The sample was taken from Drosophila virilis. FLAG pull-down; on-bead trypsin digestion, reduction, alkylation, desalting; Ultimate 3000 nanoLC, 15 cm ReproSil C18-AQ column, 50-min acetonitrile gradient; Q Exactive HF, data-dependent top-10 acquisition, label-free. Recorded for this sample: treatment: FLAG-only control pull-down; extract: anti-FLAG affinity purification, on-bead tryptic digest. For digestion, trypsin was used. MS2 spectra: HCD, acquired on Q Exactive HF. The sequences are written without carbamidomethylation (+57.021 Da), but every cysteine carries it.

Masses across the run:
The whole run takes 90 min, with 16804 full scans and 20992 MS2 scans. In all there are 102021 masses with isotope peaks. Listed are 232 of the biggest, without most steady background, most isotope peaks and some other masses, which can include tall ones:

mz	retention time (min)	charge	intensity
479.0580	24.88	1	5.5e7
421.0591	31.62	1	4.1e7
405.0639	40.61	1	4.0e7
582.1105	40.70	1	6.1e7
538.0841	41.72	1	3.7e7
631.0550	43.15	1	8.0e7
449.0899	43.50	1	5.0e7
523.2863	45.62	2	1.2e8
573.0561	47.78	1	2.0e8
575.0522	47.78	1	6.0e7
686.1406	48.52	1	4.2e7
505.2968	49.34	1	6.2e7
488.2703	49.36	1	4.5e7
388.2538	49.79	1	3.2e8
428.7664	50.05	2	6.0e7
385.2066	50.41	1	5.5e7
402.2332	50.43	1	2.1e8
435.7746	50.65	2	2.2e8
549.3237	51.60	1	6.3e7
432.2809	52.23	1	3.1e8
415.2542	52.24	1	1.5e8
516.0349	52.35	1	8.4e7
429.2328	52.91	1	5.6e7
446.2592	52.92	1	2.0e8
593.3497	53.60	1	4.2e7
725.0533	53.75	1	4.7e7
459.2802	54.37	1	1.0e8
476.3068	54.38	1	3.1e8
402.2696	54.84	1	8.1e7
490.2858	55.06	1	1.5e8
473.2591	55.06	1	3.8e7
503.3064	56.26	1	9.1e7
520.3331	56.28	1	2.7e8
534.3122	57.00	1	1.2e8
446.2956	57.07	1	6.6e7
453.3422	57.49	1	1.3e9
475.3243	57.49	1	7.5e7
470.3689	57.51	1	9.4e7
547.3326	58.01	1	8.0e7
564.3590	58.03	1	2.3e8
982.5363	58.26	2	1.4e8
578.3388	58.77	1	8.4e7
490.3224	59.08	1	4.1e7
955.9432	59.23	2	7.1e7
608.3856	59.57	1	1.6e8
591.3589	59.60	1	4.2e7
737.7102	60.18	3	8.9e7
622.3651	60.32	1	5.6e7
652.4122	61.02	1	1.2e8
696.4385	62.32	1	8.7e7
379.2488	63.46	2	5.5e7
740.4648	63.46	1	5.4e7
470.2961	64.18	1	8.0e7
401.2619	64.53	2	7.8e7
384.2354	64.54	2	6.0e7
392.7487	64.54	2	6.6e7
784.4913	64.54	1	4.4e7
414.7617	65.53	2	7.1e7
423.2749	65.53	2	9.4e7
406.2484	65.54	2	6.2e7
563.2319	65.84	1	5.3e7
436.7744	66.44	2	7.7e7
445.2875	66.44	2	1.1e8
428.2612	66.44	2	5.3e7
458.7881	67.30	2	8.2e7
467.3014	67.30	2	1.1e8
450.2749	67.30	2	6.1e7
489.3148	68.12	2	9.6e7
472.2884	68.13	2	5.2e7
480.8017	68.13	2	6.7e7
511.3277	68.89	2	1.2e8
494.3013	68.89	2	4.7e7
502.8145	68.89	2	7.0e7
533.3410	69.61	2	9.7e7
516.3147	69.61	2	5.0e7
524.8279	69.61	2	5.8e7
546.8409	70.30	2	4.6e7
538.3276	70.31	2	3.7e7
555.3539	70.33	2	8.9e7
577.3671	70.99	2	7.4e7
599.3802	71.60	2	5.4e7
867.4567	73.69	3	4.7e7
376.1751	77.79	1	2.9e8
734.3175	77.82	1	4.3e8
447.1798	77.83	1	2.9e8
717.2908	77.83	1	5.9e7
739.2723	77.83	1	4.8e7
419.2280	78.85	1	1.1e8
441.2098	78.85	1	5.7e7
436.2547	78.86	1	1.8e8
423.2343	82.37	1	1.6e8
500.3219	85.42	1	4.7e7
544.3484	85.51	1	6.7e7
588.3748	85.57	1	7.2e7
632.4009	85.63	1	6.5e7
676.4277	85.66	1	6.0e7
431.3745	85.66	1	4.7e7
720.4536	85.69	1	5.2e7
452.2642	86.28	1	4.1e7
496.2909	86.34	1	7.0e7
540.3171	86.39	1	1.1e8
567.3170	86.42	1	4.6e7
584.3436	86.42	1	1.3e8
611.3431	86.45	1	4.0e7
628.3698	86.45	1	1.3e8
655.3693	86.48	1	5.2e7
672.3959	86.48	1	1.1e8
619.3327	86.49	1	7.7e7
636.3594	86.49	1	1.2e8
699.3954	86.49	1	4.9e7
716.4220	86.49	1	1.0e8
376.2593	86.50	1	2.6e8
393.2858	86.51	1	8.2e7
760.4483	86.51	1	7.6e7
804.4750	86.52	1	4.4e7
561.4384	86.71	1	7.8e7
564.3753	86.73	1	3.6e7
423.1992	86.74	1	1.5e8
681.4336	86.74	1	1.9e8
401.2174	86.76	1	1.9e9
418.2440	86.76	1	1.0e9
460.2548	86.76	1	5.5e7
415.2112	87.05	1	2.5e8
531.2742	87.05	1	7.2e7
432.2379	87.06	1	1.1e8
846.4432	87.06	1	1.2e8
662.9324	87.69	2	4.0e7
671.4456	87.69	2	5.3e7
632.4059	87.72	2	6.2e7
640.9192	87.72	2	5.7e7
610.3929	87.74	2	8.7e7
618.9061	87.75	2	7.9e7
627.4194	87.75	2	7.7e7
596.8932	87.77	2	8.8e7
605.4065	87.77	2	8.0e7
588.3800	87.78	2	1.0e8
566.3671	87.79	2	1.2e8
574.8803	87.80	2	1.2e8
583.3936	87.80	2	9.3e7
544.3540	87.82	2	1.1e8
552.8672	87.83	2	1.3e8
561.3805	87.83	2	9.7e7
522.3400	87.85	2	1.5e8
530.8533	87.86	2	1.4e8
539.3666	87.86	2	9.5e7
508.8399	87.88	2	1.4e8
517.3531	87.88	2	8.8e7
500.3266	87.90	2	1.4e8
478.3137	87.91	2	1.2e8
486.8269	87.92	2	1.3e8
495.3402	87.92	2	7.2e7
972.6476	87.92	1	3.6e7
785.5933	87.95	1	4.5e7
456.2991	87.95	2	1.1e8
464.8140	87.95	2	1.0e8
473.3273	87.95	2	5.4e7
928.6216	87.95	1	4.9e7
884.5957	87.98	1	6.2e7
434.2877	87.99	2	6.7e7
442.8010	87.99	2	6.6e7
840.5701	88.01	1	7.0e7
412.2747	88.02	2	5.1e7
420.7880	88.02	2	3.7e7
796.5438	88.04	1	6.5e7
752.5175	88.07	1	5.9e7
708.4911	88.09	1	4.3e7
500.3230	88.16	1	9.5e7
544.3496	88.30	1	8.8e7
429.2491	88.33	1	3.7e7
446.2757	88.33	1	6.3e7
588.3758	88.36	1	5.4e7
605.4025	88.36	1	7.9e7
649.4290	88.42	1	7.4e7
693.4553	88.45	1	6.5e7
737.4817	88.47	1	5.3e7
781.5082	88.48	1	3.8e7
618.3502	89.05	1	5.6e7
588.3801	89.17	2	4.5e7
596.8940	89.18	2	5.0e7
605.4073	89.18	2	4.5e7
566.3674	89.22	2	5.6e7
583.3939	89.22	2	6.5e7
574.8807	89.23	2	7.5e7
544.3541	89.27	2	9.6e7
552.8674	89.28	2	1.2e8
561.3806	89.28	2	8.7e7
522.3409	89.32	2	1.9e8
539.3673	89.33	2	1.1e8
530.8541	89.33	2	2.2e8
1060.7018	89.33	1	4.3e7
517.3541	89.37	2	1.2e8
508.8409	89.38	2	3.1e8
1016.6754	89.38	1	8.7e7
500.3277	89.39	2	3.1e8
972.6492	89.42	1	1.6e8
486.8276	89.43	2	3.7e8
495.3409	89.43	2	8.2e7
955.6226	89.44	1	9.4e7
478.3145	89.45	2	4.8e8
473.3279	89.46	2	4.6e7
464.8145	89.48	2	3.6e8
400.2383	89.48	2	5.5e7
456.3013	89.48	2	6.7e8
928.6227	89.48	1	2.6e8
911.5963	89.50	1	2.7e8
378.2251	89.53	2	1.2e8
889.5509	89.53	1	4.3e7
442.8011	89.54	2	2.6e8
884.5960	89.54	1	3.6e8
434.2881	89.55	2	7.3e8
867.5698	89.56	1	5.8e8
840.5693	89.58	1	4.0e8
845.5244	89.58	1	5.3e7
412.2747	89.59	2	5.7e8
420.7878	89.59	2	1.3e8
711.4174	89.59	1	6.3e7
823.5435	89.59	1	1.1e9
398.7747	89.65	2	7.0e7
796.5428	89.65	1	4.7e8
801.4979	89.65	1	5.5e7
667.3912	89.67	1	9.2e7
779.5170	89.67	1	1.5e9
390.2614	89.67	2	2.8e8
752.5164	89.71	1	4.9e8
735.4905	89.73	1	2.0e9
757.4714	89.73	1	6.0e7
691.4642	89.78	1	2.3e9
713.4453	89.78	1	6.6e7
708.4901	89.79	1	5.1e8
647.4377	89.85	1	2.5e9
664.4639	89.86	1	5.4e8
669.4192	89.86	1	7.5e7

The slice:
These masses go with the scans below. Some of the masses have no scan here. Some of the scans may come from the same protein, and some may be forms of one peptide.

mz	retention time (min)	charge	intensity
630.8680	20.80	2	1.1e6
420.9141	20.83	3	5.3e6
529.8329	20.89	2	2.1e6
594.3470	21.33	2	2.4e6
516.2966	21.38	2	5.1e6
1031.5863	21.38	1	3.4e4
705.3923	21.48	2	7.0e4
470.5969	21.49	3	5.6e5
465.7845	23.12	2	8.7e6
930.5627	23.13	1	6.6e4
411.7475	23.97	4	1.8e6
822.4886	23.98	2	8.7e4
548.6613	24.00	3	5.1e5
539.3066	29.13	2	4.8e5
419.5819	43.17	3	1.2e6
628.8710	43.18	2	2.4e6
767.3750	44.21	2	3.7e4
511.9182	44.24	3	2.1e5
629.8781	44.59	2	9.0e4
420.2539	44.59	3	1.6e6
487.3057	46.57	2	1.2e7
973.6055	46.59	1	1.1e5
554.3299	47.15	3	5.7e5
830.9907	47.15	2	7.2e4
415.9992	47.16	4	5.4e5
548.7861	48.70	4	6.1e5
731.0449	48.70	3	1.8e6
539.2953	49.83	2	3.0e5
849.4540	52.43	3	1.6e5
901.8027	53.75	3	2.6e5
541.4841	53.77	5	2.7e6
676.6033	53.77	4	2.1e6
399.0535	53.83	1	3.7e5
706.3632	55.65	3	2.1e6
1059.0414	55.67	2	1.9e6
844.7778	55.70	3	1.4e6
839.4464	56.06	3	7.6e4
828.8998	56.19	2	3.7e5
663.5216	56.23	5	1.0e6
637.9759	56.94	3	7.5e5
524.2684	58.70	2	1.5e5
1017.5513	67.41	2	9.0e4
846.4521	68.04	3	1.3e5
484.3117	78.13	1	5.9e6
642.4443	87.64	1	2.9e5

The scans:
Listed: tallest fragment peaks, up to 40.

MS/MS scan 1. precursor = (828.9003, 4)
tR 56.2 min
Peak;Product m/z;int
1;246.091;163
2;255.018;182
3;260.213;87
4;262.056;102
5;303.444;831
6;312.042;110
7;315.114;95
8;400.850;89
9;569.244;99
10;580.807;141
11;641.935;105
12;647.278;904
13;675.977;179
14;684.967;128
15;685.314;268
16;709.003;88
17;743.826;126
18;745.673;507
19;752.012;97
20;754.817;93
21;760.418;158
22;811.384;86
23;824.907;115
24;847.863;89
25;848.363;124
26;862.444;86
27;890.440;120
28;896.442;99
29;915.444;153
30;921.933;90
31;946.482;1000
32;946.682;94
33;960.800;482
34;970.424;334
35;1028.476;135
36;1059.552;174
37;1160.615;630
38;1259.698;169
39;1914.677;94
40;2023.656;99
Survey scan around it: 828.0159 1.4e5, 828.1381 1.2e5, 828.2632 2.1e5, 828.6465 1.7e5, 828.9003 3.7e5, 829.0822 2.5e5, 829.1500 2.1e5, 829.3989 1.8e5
Fragment matches: 760.418 y6; 946.482 y8; 1059.552 y9; 1160.615 y10; 580.807 y10++; 1259.698 y11; 960.800 y25+++; 246.091 b2; 569.244 b5; 970.424 b17++; 647.278 b17+++; 684.967 b18+++; 315.114 b3-H2O
Top hit: NMSVHCSPAFRDVEHGDIVTIGECRPLSK via the M+1 peak
Conf.: 90%
Source protein: Small ribosomal subunit protein uS17 (Dvir\GJ21555, A0A0Q9WB93)

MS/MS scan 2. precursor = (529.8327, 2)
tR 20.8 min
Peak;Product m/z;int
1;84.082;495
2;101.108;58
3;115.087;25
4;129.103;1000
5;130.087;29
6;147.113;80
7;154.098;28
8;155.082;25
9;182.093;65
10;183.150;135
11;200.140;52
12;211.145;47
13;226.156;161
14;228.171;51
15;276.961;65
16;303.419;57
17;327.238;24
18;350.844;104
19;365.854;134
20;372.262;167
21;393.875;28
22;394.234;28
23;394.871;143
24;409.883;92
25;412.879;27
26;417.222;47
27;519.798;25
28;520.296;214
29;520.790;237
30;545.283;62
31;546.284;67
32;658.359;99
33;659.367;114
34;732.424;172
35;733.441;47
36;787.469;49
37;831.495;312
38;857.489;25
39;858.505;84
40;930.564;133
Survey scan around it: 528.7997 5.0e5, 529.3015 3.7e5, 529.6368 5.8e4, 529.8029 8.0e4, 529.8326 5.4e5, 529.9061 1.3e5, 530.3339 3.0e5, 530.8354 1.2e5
Fragment matches: 147.113 y1; 372.262 y3; 732.424 y7; 831.495 y8; 930.564 y9; 228.171 b2; 327.238 b3; 129.103 y1-H2O; 130.087 y1-NH3; 211.145 b2-NH3; 101.108 a1; 84.082 imm K-NH3
Top hit: KVVSATTPKK
Conf.: 99%
Source protein: Histone H1.3 (His1.3, Q94972) (or a close relative)

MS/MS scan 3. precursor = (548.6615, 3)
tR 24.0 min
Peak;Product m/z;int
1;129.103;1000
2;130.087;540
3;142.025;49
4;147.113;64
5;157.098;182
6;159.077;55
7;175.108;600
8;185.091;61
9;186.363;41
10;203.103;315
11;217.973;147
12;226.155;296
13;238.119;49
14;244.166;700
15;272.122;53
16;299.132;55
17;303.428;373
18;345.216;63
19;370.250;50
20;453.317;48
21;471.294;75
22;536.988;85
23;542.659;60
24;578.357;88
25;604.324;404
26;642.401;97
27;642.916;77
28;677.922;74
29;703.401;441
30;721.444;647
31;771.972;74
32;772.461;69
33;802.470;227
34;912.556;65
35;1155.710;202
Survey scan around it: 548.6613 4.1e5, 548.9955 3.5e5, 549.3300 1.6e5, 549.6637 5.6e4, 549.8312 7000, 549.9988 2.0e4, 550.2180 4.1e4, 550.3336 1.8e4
Fragment matches: 147.113 y1; 244.166 y2; 345.216 y3; 604.324 y6; 703.401 y7; 802.470 y8; 1155.710 y11; 578.357 y11++; 642.401 y12++; 677.922 y13++; 721.444 y14++; 771.972 y15++; 203.103 b2; 471.294 b9++; 129.103 y1-H2O; 130.087 y1-NH3; 226.155 y2-H2O; 912.556 y9-H2O; 185.091 b2-H2O; 272.122 b3-H2O; 175.108 a2; 542.659 p-H2O+++; 159.077 internal-SA; 453.317 internal-PKKV
Top hit: TTSAKPKKVVSATTPK
Conf.: 99%
Source protein: Histone H1.3 (His1.3, Q94972) (or a close relative)

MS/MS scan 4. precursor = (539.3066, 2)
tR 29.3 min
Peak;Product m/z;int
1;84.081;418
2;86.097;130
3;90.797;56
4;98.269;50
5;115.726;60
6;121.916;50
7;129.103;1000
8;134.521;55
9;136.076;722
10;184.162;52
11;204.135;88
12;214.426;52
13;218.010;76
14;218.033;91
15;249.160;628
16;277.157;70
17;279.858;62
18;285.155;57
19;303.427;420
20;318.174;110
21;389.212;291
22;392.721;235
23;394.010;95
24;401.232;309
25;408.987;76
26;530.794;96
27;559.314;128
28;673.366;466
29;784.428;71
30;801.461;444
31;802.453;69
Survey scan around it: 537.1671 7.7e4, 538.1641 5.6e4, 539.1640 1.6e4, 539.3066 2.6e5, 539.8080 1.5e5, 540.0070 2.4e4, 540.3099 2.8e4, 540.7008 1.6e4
Fragment matches: 204.135 y2; 318.174 y3; 389.212 y4; 559.314 y6; 673.366 y7; 801.461 y8; 401.232 y8++; 277.157 b2; 129.103 y1-H2O; 784.428 y8-NH3; 392.721 y8-NH3++; 249.160 a2; 530.794 p-NH3++; 285.155 internal-NAV; 84.081 imm K-NH3; 86.097 imm L/I; 136.076 imm Y
Top hit: YLKNAVANGK
Conf.: 99%
Source protein: Histone H1.3 (His1.3, Q94972) (or a close relative)

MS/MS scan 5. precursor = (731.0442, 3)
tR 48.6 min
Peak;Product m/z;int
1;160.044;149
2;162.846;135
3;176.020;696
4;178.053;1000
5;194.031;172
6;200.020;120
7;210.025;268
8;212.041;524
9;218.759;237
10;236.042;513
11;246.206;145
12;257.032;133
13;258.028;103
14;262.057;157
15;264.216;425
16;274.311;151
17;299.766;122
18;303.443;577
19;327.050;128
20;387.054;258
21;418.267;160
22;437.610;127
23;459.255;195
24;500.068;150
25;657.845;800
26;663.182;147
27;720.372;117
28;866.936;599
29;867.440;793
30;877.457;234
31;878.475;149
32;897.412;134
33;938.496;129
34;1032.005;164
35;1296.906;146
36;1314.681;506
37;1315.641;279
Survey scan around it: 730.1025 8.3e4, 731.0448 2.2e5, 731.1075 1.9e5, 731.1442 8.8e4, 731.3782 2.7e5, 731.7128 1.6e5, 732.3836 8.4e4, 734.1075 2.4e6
Fragment matches: 418.267 y4; 1314.681 y12; 657.845 y12++; 866.936 y16++; 1032.005 y20++; 459.255 b5; 877.457 b9; 867.440 y16++ 13C
Top hit: KSTAAPPSHPPTQQMVDASIK
Conf.: 60%
Source protein: Histone H1.3 (His1.3, Q94972) (or a close relative), if the peptide is right

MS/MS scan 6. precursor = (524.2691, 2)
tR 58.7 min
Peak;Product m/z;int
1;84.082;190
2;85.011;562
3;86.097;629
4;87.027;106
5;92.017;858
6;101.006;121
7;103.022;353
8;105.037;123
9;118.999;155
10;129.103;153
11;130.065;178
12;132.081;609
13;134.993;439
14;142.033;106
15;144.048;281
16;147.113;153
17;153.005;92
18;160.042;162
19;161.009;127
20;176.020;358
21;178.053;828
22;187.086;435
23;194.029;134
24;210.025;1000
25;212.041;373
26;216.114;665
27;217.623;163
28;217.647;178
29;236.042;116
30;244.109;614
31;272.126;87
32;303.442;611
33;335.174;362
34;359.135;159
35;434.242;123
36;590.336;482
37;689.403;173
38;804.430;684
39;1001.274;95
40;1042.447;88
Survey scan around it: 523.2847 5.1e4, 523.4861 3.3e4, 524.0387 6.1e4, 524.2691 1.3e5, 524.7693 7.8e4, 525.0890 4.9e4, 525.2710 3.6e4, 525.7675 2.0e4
Fragment matches: 147.113 y1; 335.174 y3; 434.242 y4; 590.336 y6; 689.403 y7; 804.430 y8; 244.109 b2; 359.135 b3; 129.103 y1-H2O; 216.114 a2; 272.126 internal-DVG; 84.082 imm K-NH3
Top hit: GWDVGVVGMK
Conf.: 99%
Source protein: FK506-binding protein (Dvir\GJ14288, B4MBJ9)

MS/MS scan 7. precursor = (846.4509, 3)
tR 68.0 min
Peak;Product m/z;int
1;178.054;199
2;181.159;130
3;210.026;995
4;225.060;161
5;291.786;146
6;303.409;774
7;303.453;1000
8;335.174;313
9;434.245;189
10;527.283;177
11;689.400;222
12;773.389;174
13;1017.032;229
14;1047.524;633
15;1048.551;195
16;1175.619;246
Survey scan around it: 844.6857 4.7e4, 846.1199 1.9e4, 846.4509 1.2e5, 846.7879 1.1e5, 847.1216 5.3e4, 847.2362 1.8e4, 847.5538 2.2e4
Fragment matches: 335.174 y3; 434.245 y4; 689.400 y7; 1047.524 y10; 1175.619 y11
Top hit: GNGFKFALGAGEVIKGWDVGVVGMK via the M+1 peak
Conf.: 65%
Also possible: GN[Deamidated]GFKFALGAGEVIKGWDVGVVGMK (25%)
Either deamidation, or the instrument picked a heavier isotope.
Source protein: FK506-binding protein (Dvir\GJ14288, B4MBJ9)

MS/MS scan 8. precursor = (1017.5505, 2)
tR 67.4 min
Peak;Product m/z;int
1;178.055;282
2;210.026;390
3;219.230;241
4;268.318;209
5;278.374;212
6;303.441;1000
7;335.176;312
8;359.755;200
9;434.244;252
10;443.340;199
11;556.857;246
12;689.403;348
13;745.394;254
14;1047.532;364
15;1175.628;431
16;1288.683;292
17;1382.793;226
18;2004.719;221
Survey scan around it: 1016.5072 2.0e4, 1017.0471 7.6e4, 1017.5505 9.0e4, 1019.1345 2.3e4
Fragment matches: 335.176 y3; 434.244 y4; 689.403 y7; 1047.532 y10; 1175.628 y11; 745.394 b8
Top hit: FALGAGEVIKGWDVGVVGMK via the M+1 peak
Conf.: 90%
Source protein: FK506-binding protein (Dvir\GJ14288, B4MBJ9)

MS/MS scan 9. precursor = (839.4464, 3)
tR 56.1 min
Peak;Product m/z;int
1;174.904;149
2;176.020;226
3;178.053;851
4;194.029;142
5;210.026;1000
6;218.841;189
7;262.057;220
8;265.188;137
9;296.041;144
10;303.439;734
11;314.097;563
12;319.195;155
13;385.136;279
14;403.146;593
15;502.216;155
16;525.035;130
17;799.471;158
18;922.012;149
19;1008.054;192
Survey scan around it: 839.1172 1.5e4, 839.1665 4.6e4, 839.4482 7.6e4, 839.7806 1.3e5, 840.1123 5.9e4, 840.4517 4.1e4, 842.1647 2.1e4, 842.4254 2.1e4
Fragment matches: 319.195 y3; 799.471 y16++; 922.012 y19++; 1008.054 y21++; 403.146 b4; 502.216 b5; 314.097 b3-H2O; 385.136 b4-H2O
Top hit: [Acetyl]-SDSAVATSASPVIAQAASGEKKVATK
Conf.: 60%
Source protein: a variant or close relative of Histone H1.3 (His1.3, Q94972), if the peptide is right

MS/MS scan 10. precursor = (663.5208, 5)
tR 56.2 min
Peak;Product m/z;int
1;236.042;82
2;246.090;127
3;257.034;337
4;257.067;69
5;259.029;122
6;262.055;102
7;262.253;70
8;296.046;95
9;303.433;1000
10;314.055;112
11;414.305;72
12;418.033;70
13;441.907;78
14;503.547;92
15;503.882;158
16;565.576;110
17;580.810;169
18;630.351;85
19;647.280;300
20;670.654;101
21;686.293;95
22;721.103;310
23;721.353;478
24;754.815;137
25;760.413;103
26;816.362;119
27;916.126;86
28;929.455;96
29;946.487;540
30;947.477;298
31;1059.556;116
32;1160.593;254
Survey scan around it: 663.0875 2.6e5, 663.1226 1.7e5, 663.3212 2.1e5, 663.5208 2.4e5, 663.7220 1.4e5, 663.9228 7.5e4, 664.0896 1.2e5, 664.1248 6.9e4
Fragment matches: 760.413 y6; 946.487 y8; 1059.556 y9; 1160.593 y10; 580.810 y10++; 630.351 y11++; 246.090 b2; 647.280 b17+++; 929.455 y8-NH3
Top hit: NMSVHCSPAFRDVEHGDIVTIGECRPLSK via the M+2 peak
Conf.: 90%
Source protein: Small ribosomal subunit protein uS17 (Dvir\GJ21555, A0A0Q9WB93)

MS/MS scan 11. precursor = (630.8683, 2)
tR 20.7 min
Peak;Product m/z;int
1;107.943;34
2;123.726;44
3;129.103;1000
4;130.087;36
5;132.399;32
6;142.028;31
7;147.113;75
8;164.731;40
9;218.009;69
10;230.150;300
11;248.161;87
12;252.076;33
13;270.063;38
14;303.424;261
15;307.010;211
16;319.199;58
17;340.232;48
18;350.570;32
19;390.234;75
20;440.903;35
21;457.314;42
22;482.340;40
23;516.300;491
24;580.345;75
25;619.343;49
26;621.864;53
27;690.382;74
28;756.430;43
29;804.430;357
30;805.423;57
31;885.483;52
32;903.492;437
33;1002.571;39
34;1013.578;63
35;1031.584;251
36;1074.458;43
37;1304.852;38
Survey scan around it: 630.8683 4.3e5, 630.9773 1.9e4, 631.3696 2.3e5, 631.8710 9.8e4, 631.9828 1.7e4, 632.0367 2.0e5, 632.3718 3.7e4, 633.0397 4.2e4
Fragment matches: 147.113 y1; 248.161 y2; 319.199 y3; 390.234 y4; 619.343 y7; 690.382 y8; 804.430 y9; 903.492 y10; 1031.584 y11; 516.300 y11++; 580.345 y12++; 230.150 b2; 457.314 b4; 1013.578 b11; 129.103 y1-H2O; 130.087 y1-NH3; 885.483 y10-H2O; 340.232 b3-H2O; 621.864 p-H2O++
Top hit: TKKVNASAAAATK
Conf.: 99%
Source protein: Histone H1.3 (His1.3, Q94972)

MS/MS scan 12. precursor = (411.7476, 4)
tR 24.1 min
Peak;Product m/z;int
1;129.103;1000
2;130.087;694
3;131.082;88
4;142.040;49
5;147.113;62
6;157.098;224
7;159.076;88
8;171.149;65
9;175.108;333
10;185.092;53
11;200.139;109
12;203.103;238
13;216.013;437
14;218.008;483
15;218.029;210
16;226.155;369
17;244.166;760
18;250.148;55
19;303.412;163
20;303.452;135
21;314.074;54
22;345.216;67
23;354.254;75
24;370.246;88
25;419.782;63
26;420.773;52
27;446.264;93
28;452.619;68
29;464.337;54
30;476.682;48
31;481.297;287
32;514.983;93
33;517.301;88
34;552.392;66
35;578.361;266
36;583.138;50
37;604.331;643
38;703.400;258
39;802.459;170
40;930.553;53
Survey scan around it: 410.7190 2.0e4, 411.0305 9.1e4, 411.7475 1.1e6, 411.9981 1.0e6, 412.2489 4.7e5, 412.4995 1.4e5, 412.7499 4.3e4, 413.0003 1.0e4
The same neutral mass as scan 3, at another charge and at about the same time. Shared peaks include scan 3's b2, y1, y2, y3, y6, y7, y8 and y11++.
Fragment matches: 147.113 y1; 244.166 y2; 345.216 y3; 446.264 y4; 517.301 y5; 604.331 y6; 703.400 y7; 802.459 y8; 930.553 y9; 578.361 y11++; 481.297 y14+++; 514.983 y15+++; 203.103 b2; 129.103 y1-H2O; 130.087 y1-NH3; 226.155 y2-H2O; 250.148 y5-H2O++; 185.092 b2-H2O; 175.108 a2; 131.082 internal-SA-CO; 159.076 internal-SA; 200.139 internal-AK; 552.392 internal-PKKVV
Top hit: TTSAKPKKVVSATTPK
Conf.: 99%
Source protein: Histone H1.3 (His1.3, Q94972) (or a close relative)

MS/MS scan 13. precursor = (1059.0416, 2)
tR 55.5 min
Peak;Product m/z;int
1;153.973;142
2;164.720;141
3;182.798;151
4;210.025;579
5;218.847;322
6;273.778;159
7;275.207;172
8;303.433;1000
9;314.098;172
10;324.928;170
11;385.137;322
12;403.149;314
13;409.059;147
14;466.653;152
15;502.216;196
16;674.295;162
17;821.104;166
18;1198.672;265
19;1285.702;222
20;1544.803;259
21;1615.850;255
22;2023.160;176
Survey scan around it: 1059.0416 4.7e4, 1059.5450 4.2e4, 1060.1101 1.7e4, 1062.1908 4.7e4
Fragment matches: 275.207 y2; 1198.672 y12; 1285.702 y13; 1544.803 y16; 1615.850 y17; 403.149 b4; 502.216 b5; 674.295 b7; 314.098 b3-H2O; 385.137 b4-H2O
Top hit: [Acetyl]-SDSAVATSASPVIAQAASGEKK
Conf.: 90%
Source protein: a variant or close relative of Histone H1.3 (His1.3, Q94972)

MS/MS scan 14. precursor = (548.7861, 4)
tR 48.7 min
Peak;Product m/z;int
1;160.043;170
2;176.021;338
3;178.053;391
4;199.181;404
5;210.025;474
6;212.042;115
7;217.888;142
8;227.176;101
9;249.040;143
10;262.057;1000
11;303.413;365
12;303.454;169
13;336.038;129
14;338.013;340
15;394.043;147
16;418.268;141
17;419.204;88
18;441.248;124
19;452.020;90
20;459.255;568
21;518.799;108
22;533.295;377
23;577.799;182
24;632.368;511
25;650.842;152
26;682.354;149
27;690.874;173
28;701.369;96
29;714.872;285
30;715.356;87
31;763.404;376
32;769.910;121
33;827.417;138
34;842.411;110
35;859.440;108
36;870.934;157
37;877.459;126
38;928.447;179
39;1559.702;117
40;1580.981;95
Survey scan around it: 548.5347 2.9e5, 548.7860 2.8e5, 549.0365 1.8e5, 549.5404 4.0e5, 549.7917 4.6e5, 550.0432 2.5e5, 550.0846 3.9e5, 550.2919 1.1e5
Fragment matches: 418.268 y4; 533.295 y5; 632.368 y6; 763.404 y7; 459.255 b5; 877.459 b9; 650.842 b13++; 714.872 b14++; 682.354 b20+++; 441.248 b5-H2O; 859.440 b9-H2O; 577.799 b12-H2O++; 419.204 internal-PPSH
Top hit: KSTAAPPSHPPTQQMVDASIK via the M+1 peak
Conf.: 90%
Source protein: Histone H1.3 (His1.3, Q94972) (or a close relative)

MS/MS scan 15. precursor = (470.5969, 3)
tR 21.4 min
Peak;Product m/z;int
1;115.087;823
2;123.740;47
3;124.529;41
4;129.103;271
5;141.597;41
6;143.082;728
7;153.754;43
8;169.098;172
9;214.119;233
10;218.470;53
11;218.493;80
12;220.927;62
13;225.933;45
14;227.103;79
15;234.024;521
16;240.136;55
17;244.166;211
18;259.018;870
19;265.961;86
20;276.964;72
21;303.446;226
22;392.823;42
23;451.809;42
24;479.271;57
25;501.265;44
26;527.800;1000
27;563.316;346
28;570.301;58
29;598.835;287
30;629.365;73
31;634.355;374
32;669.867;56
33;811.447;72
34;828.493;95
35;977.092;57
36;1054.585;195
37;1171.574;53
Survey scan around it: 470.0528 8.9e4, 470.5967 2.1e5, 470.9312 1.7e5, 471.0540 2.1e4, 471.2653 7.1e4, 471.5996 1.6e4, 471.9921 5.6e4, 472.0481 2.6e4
Fragment matches: 244.166 y2; 501.265 y4; 629.365 y5; 828.493 y7; 479.271 y8++; 1054.585 y9; 527.800 y9++; 563.316 y10++; 598.835 y11++; 634.355 y12++; 669.867 y13++; 143.082 b2; 214.119 b3; 129.103 y1-H2O; 115.087 a2; 169.098 internal-AP; 227.103 internal-PE; 240.136 internal-AAP
Top hit: AAAAAPEAKKEQPK
Conf.: 99%
Source protein: FK506-binding protein (Dvir\GJ14288, B4MBJ9)

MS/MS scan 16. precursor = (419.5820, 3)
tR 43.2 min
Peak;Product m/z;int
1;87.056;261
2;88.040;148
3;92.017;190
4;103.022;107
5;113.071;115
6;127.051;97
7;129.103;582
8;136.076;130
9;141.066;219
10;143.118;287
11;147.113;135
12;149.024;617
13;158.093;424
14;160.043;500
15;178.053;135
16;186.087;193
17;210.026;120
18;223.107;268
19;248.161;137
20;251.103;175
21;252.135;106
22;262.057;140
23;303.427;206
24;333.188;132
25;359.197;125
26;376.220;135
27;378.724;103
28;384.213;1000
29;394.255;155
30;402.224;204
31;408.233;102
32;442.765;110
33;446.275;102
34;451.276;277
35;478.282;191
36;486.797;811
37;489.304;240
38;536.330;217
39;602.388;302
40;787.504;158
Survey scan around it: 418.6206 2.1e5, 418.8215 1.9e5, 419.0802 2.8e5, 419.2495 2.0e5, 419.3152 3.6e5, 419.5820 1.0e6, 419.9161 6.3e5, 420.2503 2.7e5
Fragment matches: 147.113 y1; 248.161 y2; 376.220 y3; 489.304 y4; 602.388 y5; 787.504 y7; 394.255 y7++; 451.276 y8++; 486.797 y9++; 536.330 y10++; 186.087 b2; 129.103 y1-H2O; 359.197 y3-NH3; 442.765 y8-NH3++; 478.282 y9-NH3++; 87.056 a1; 158.093 a2
Top hit: NAVANGKLIQTK
Conf.: 99%
Source protein: Histone H1.3 (His1.3, Q94972) (or a close relative)

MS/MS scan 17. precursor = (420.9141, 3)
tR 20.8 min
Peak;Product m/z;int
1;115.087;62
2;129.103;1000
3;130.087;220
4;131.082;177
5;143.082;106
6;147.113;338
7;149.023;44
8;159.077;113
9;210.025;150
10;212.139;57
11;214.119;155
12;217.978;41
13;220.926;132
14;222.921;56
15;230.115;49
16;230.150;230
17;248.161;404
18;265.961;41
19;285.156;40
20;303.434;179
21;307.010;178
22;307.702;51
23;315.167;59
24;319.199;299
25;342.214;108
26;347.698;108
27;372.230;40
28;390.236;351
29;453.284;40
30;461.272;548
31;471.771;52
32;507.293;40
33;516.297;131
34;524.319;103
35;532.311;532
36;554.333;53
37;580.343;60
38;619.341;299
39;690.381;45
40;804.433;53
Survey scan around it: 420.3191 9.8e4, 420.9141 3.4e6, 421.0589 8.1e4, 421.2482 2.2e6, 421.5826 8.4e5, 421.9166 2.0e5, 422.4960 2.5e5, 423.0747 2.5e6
Same neutral mass as scan 11, in a different charge state and at about the same time. Recurring here: that scan's y1, y2, y3, y4, y7, y8, y11++ and y12++.
Fragment matches: 147.113 y1; 248.161 y2; 319.199 y3; 390.236 y4; 461.272 y5; 532.311 y6; 619.341 y7; 690.381 y8; 516.297 y11++; 580.343 y12++; 230.150 b2; 471.771 b10++; 507.293 b11++; 129.103 y1-H2O; 130.087 y1-NH3; 212.139 b2-H2O; 554.333 b5-NH3; 115.087 internal-AA-CO; 131.082 internal-AS-CO; 143.082 internal-AA; 159.077 internal-AS; 214.119 internal-VN; 230.115 internal-ASA; 285.156 internal-VNA; 315.167 internal-AAAT; 342.214 internal-KVN
Top hit: TKKVNASAAAATK
Conf.: 99%
Source protein: Histone H1.3 (His1.3, Q94972)

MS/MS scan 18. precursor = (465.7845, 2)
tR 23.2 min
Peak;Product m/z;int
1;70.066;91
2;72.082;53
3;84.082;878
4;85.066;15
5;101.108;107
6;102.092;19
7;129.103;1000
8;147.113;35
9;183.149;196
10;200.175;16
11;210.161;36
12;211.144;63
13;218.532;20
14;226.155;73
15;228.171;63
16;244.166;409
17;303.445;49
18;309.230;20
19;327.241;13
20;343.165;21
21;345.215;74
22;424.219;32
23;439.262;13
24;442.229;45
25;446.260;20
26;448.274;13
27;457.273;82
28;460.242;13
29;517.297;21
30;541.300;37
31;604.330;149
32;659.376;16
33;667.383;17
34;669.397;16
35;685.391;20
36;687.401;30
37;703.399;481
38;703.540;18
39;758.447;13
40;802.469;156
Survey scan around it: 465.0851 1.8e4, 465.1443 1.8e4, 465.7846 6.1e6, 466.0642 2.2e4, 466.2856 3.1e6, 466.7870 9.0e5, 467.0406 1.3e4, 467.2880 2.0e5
Against scan 2, this peptide measures about 128.10 Da lighter. Recurring here: scan 2's b2, b3 and y1. Moved by the same mass: scan 2's y3 to 244.166 (y2 here), y7 to 604.330 (y6 here), y8 to 703.399 (y7 here), y9 to 802.469 (y8 here).
Fragment matches: 147.113 y1; 244.166 y2; 345.215 y3; 446.260 y4; 517.297 y5; 604.330 y6; 703.399 y7; 802.469 y8; 228.171 b2; 327.241 b3; 687.401 b7; 129.103 y1-H2O; 226.155 y2-H2O; 685.391 y7-H2O; 210.161 b2-H2O; 211.144 b2-NH3; 309.230 b3-H2O; 669.397 b7-H2O; 101.108 a1; 200.175 a2; 457.273 p-NH3++; 70.066 imm P; 72.082 imm V; 84.082 imm K-NH3
Top hit: KVVSATTPK
Conf.: 99%
Source protein: Histone H1.3 (His1.3, Q94972) (or a close relative)

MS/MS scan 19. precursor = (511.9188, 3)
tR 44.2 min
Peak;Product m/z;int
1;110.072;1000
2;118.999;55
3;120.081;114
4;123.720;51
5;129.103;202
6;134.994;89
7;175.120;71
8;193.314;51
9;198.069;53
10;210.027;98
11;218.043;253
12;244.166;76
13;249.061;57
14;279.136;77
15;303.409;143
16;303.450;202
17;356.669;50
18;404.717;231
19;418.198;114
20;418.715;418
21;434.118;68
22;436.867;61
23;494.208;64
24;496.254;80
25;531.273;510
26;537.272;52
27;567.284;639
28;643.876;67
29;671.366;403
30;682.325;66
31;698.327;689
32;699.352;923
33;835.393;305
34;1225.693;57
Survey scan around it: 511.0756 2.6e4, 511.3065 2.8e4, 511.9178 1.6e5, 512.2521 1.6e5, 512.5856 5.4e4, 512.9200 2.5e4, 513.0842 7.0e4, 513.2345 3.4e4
Fragment matches: 175.120 y1; 496.254 y4; 567.284 y5; 698.327 y6; 835.393 y7; 418.198 y7++; 531.273 b4; 699.352 b6; 418.715 b7++; 682.325 b6-NH3; 671.366 a6; 110.072 imm H
Top hit: RITCPAHMAYGTR
Conf.: 99%
Source protein: FK506-binding protein (Dvir\GJ14288, B4MBJ9)

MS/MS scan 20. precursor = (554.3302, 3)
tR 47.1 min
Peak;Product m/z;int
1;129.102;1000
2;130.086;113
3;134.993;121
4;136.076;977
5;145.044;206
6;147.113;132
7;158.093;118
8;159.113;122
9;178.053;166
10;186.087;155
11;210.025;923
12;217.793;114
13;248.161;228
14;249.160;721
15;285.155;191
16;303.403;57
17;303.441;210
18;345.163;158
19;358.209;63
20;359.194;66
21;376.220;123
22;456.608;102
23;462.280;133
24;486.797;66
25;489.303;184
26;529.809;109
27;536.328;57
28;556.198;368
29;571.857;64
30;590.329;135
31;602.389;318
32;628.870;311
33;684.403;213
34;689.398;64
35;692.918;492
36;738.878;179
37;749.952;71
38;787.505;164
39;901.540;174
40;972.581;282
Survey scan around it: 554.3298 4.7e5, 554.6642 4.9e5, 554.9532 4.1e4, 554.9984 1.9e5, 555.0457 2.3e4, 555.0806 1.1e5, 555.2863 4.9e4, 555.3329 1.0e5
Against scan 16, the neutral mass is about 404.24 Da heavier. The peaks in common include scan 16's y1, y2, y3, y4, y5, y7, y9++ and y10++. Moved by the same mass: that scan's b2 to 590.329 (b5 here).
Fragment matches: 147.113 y1; 248.161 y2; 376.220 y3; 489.303 y4; 602.389 y5; 787.505 y7; 901.540 y8; 972.581 y9; 486.797 y9++; 536.328 y10++; 628.870 y12++; 692.918 y13++; 462.280 y13+++; 590.329 b5; 689.398 b6; 129.102 y1-H2O; 130.086 y1-NH3; 358.209 y3-H2O; 359.194 y3-NH3; 684.403 y13-NH3++; 249.160 a2; 158.093 internal-NA-CO; 186.087 internal-NA; 285.155 internal-NAV; 136.076 imm Y
Top hit: YLKNAVANGKLIQTK
Conf.: 99%
Source protein: Histone H1.3 (His1.3, Q94972) (or a close relative)

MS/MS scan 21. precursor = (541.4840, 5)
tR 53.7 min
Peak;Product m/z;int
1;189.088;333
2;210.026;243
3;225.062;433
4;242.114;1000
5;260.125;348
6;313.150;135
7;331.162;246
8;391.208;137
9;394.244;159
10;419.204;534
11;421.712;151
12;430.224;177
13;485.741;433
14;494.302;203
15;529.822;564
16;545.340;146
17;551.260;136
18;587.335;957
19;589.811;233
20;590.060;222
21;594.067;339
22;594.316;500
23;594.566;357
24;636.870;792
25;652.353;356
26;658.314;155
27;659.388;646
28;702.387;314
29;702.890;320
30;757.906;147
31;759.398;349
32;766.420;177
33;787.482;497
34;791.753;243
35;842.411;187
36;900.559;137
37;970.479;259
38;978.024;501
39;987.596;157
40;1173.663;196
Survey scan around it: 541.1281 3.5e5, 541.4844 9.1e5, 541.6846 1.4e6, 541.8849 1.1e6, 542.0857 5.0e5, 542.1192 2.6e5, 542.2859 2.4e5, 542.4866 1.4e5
Fragment matches: 545.340 y4; 659.388 y5; 787.482 y6; 394.244 y6++; 900.559 y7; 987.596 y8; 494.302 y8++; 529.822 y9++; 1173.663 y10; 587.335 y10++; 636.870 y11++; 702.387 y12++; 766.420 y13++; 978.024 y17++; 652.353 y17+++; 759.398 y20+++; 791.753 y21+++; 189.088 b2; 260.125 b3; 331.162 b4; 757.906 y13-NH3++; 242.114 b3-H2O; 313.150 b4-H2O; 419.204 internal-PPSH; 702.890 y12++ 13C
Top hit: STAAPPSHPPTQQMVDASIKNLKER
Conf.: 99%
Source protein: Histone H1.3 (His1.3, Q94972) (or a close relative)

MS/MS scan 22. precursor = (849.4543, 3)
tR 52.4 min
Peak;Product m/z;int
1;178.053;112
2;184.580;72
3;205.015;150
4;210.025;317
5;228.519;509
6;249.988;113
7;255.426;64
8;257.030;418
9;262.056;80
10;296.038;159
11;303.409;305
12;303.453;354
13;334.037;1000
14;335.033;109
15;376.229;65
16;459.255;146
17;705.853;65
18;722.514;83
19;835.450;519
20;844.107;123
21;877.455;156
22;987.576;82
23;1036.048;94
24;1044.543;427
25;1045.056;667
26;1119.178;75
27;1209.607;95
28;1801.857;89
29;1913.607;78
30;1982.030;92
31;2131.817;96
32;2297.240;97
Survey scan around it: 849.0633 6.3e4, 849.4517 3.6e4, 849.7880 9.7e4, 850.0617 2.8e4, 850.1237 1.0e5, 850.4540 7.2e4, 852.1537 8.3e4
Fragment matches: 987.576 y9; 835.450 y15++; 1044.543 y19++; 1209.607 y23++; 459.255 b5; 877.455 b9; 1036.048 y19-NH3++; 705.853 b14-H2O++
Top hit: KSTAAPPSHPPTQQMVDASIKNLK
Conf.: 60%
Source protein: Histone H1.3 (His1.3, Q94972) (or a close relative), if the peptide is right

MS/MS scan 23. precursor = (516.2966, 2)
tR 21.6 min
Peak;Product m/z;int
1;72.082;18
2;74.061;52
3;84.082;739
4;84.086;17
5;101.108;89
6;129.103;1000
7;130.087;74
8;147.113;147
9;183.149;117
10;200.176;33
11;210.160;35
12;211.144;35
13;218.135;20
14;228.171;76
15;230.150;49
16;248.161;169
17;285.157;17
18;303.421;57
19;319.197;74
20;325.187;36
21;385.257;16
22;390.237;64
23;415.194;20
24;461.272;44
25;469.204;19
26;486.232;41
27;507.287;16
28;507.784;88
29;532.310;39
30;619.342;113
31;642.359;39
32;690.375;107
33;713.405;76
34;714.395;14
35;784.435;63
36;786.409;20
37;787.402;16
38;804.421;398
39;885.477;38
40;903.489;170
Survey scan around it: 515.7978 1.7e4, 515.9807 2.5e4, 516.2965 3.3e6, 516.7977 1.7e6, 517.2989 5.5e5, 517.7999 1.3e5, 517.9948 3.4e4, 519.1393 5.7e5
Relative to scan 17, this peptide measures about 229.14 Da lighter. The peaks in common include that scan's y1, y2, y3, y4, y5, y6, y7 and y8.
Fragment matches: 147.113 y1; 248.161 y2; 319.197 y3; 390.237 y4; 461.272 y5; 532.310 y6; 619.342 y7; 690.375 y8; 804.421 y9; 903.489 y10; 228.171 b2; 642.359 b7; 784.435 b9; 885.477 b10; 129.103 y1-H2O; 130.087 y1-NH3; 230.150 y2-H2O; 786.409 y9-H2O; 787.402 y9-NH3; 210.160 b2-H2O; 211.144 b2-NH3; 325.187 b3-NH3; 101.108 a1; 200.176 a2; 507.287 p-H2O++; 507.784 p-NH3++; 285.157 internal-VNA; 72.082 imm V; 74.061 imm T; 84.082 imm K-NH3
Top hit: KVNASAAAATK
Conf.: 99%
Source protein: Histone H1.3 (His1.3, Q94972)

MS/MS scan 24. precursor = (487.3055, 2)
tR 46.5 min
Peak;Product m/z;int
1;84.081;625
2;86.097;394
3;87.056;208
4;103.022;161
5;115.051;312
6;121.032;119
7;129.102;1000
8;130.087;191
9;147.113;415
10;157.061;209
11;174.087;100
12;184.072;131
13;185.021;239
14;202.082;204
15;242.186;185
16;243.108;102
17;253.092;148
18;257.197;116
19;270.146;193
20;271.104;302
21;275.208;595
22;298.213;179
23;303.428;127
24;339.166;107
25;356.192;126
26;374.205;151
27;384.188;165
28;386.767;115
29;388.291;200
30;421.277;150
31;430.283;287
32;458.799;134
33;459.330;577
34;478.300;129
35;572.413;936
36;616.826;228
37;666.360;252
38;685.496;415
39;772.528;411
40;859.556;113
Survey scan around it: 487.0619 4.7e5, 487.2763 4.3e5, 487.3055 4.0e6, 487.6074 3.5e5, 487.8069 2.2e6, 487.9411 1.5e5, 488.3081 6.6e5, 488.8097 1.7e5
Fragment matches: 147.113 y1; 275.208 y2; 388.291 y3; 459.330 y4; 572.413 y5; 685.496 y6; 772.528 y7; 386.767 y7++; 859.556 y8; 430.283 y8++; 458.799 y9++; 115.051 b2; 202.082 b3; 129.102 y1-H2O; 130.087 y1-NH3; 257.197 y2-H2O; 421.277 y8-H2O++; 184.072 b3-H2O; 271.104 b4-H2O; 384.188 b5-H2O; 87.056 a2; 174.087 a3; 478.300 p-H2O++; 242.186 internal-IK; 298.213 internal-LLA; 84.081 imm K-NH3; 86.097 imm L/I
Top hit: GGSSLLAIKK
Conf.: 99%
Source protein: Histone H1.3 (His1.3, Q94972) (or a close relative)

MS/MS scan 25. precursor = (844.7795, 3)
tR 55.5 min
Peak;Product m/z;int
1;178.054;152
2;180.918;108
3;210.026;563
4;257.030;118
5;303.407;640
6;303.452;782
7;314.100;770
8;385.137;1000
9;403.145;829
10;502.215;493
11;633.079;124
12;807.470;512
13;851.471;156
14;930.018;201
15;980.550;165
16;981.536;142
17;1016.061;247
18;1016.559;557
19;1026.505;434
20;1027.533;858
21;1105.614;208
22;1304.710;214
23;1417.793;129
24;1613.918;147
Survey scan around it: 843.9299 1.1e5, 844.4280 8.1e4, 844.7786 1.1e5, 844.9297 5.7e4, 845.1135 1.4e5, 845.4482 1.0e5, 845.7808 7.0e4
Relative to scan 13, this peptide measures about 415.25 Da heavier. Shared peaks include that scan's b4 and b5. Moved by the same mass: that scan's y12 to 1613.918 (y16 here).
Fragment matches: 1105.614 y11; 1304.710 y13; 1417.793 y14; 1613.918 y16; 807.470 y16++; 930.018 y19++; 980.550 y20++; 1016.061 y21++; 403.145 b4; 502.215 b5; 1016.559 y10-H2O; 314.100 b3-H2O; 385.137 b4-H2O
Top hit: [Acetyl]-SDSAVATSASPVIAQAASGEKKVSTK
Conf.: 90%
Source protein: a variant or close relative of Histone H1.3 (His1.3, Q94972)

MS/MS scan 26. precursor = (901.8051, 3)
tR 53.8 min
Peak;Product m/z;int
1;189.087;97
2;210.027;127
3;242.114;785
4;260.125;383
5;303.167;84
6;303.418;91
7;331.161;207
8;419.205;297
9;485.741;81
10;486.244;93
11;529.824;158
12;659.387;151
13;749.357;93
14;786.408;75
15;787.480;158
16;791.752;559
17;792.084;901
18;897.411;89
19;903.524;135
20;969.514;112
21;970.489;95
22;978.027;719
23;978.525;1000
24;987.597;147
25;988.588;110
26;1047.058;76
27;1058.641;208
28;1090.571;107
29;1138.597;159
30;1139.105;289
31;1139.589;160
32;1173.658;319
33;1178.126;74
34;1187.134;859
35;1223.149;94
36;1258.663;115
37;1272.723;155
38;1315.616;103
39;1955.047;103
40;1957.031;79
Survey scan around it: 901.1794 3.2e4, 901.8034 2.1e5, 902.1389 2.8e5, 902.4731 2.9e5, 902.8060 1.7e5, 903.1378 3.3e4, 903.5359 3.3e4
The same neutral mass as scan 21, at another charge and at about the same time. Shared peaks include that scan's b3, b4, y5, y6, y8, y9++, y10 and y17++.
Fragment matches: 659.387 y5; 787.480 y6; 987.597 y8; 1058.641 y9; 529.824 y9++; 1173.658 y10; 1272.723 y11; 1955.047 y17; 978.027 y17++; 1138.597 y20++; 1187.134 y21++; 189.087 b2; 260.125 b3; 331.161 b4; 749.357 b8; 969.514 y17-NH3++; 1178.126 y21-H2O++; 242.114 b3-H2O; 303.167 a4; 419.205 internal-PPSH; 978.525 y17++ 13C; 1139.105 y20++ 13C
Top hit: STAAPPSHPPTQQMVDASIKNLKER
Conf.: 90%
Source protein: Histone H1.3 (His1.3, Q94972) (or a close relative)

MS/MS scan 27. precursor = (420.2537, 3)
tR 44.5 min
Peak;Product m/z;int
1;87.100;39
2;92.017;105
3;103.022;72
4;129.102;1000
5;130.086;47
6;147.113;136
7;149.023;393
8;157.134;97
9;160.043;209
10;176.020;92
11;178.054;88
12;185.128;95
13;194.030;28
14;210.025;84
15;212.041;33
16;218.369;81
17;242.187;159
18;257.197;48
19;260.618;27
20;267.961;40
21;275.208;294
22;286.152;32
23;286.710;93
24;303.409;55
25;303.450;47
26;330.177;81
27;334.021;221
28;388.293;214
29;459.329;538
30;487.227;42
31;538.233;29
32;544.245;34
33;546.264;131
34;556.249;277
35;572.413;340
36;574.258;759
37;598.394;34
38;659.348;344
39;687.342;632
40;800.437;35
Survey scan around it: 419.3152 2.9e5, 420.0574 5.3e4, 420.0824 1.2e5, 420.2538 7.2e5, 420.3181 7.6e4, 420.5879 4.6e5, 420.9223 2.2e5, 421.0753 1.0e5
Relative to scan 24, this peptide measures about 285.14 Da heavier. Recurring here: that scan's y1, y2, y3, y4 and y5. Moved by the same mass: scan 24's b3 to 487.227 (b5 here).
Fragment matches: 147.113 y1; 275.208 y2; 388.293 y3; 459.329 y4; 572.413 y5; 286.710 y5++; 286.152 b2; 487.227 b5; 574.258 b6; 687.342 b7; 129.102 y1-H2O; 130.086 y1-NH3; 257.197 y2-H2O; 556.249 b6-H2O; 546.264 a6; 659.348 a7; 157.134 internal-LA-CO; 185.128 internal-LA; 242.187 internal-IK
Top hit: ERGGSSLLAIKK
Conf.: 99%
Source protein: Histone H1.3 (His1.3, Q94972) (or a close relative)

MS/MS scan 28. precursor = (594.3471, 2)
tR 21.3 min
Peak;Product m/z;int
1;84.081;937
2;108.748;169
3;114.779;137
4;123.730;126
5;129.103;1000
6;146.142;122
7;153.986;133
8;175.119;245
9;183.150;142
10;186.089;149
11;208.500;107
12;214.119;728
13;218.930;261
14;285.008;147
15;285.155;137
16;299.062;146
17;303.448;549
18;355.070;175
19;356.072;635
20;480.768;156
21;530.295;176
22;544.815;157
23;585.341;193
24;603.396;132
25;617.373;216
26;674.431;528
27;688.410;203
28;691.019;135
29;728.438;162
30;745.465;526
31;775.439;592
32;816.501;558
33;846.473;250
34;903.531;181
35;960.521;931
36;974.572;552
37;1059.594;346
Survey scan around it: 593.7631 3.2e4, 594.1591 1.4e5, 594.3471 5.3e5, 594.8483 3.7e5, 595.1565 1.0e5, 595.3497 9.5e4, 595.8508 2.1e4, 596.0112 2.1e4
Fragment matches: 603.396 y5; 674.431 y6; 745.465 y7; 816.501 y8; 903.531 y9; 974.572 y10; 544.815 y11++; 214.119 b2; 285.155 b3; 129.103 y1-H2O; 728.438 y7-NH3; 585.341 p-H2O++; 84.081 imm K-NH3
Top hit: VNASAAAATKRK
Conf.: 75%
Also possible: KVNASAAAATKR (15%)
Different peptides fit this precursor.
Source protein: a variant or close relative of Histone H1.3 (His1.3, Q94972), if the peptide is right

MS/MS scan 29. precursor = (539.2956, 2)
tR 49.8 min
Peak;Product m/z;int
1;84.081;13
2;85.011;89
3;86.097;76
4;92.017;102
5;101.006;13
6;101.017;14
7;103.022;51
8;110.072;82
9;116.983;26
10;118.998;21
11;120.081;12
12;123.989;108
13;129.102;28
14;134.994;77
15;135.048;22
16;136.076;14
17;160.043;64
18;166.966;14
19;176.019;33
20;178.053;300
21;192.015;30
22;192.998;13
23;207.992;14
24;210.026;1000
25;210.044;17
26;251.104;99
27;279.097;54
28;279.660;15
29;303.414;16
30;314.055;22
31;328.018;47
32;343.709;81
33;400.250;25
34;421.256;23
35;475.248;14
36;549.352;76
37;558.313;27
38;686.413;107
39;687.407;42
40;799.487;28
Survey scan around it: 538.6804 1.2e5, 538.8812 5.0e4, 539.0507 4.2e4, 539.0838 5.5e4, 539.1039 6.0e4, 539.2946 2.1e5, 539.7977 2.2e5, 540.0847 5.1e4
Fragment matches: 549.352 y4; 686.413 y5; 343.709 y5++; 799.487 y6; 400.250 y6++; 279.097 b2; 129.102 y1-H2O; 251.104 a2; 84.081 imm K-NH3; 86.097 imm L/I; 110.072 imm H; 120.081 imm F; 136.076 imm Y
Top hit: DYLHFVRK
Conf.: 90%
Source protein: Small ribosomal subunit protein uS17 (Dvir\GJ21555, A0A0Q9WB93)

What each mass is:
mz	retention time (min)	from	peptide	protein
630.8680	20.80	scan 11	TKKVNASAAAATK	His1.3
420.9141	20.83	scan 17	TKKVNASAAAATK	His1.3
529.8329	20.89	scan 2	KVVSATTPKK	His1.3 (or a close relative)
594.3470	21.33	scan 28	VNASAAAATKRK (uncertain)	a variant or close relative of His1.3, if the peptide is right
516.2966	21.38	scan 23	KVNASAAAATK	His1.3
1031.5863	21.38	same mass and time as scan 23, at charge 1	KVNASAAAATK	His1.3
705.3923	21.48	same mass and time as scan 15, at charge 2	AAAAAPEAKKEQPK	FK506-binding protein (B4MBJ9)
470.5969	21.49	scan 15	AAAAAPEAKKEQPK	FK506-binding protein (B4MBJ9)
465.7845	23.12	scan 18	KVVSATTPK	His1.3 (or a close relative)
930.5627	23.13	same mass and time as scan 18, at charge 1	KVVSATTPK	His1.3 (or a close relative)
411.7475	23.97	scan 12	TTSAKPKKVVSATTPK	His1.3 (or a close relative)
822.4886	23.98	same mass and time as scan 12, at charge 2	TTSAKPKKVVSATTPK	His1.3 (or a close relative)
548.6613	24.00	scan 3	TTSAKPKKVVSATTPK	His1.3 (or a close relative)
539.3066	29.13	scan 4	YLKNAVANGK	His1.3 (or a close relative)
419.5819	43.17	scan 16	NAVANGKLIQTK	His1.3 (or a close relative)
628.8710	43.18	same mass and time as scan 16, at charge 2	NAVANGKLIQTK	His1.3 (or a close relative)
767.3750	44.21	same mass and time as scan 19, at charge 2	RITCPAHMAYGTR	FK506-binding protein (B4MBJ9)
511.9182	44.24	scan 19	RITCPAHMAYGTR	FK506-binding protein (B4MBJ9)
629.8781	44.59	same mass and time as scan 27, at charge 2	ERGGSSLLAIKK	His1.3 (or a close relative)
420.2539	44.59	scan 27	ERGGSSLLAIKK	His1.3 (or a close relative)
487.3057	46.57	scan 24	GGSSLLAIKK	His1.3 (or a close relative)
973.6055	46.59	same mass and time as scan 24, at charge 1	GGSSLLAIKK	His1.3 (or a close relative)
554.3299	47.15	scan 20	YLKNAVANGKLIQTK	His1.3 (or a close relative)
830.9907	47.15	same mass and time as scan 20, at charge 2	YLKNAVANGKLIQTK	His1.3 (or a close relative)
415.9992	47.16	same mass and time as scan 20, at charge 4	YLKNAVANGKLIQTK	His1.3 (or a close relative)
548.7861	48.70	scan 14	KSTAAPPSHPPTQQMVDASIK via the M+1 peak	His1.3 (or a close relative)
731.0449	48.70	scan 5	KSTAAPPSHPPTQQMVDASIK (uncertain)	His1.3 (or a close relative), if the peptide is right
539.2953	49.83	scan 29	DYLHFVRK	Small ribosomal subunit protein uS17 (A0A0Q9WB93)
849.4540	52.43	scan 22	KSTAAPPSHPPTQQMVDASIKNLK (uncertain)	His1.3 (or a close relative), if the peptide is right
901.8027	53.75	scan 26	STAAPPSHPPTQQMVDASIKNLKER	His1.3 (or a close relative)
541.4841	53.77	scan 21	STAAPPSHPPTQQMVDASIKNLKER	His1.3 (or a close relative)
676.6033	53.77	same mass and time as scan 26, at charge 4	STAAPPSHPPTQQMVDASIKNLKER	His1.3 (or a close relative)
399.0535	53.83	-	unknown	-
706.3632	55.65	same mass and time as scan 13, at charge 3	[Acetyl]-SDSAVATSASPVIAQAASGEKK	a variant or close relative of His1.3
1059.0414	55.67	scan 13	[Acetyl]-SDSAVATSASPVIAQAASGEKK	a variant or close relative of His1.3
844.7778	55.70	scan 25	[Acetyl]-SDSAVATSASPVIAQAASGEKKVSTK	a variant or close relative of His1.3
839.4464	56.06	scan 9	[Acetyl]-SDSAVATSASPVIAQAASGEKKVATK (uncertain)	a variant or close relative of His1.3, if the peptide is right
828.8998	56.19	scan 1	NMSVHCSPAFRDVEHGDIVTIGECRPLSK via the M+1 peak	Small ribosomal subunit protein uS17 (A0A0Q9WB93)
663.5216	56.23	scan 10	NMSVHCSPAFRDVEHGDIVTIGECRPLSK via the M+2 peak	Small ribosomal subunit protein uS17 (A0A0Q9WB93)
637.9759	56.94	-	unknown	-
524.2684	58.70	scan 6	GWDVGVVGMK	FK506-binding protein (B4MBJ9)
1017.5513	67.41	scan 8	FALGAGEVIKGWDVGVVGMK via the M+1 peak	FK506-binding protein (B4MBJ9)
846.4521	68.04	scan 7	GNGFKFALGAGEVIKGWDVGVVGMK via the M+1 peak (uncertain)	FK506-binding protein (B4MBJ9)
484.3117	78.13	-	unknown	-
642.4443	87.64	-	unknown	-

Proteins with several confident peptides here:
- Scans 1, 10 and 29: 2 peptides of Small ribosomal subunit protein uS17 (Dvir\GJ21555, A0A0Q9WB93). These scans cover residues 88-95 and 105-133 of its 155 residues.
- Scans 2, 3, 4, 11, 12, 13, 14, 16, 17, 18, 20, 21, 23, 24, 25, 26 and 27: 14 peptides of Histone H1.3 (His1.3, Q94972) or of its close relatives. Scans 5, 9, 22 and 28 may belong here too.
- Scans 6, 7, 8, 15 and 19: 5 peptides of FK506-binding protein (Dvir\GJ14288, B4MBJ9). These scans cover residues 225-238, 295-319 and 325-337 of its 359 residues.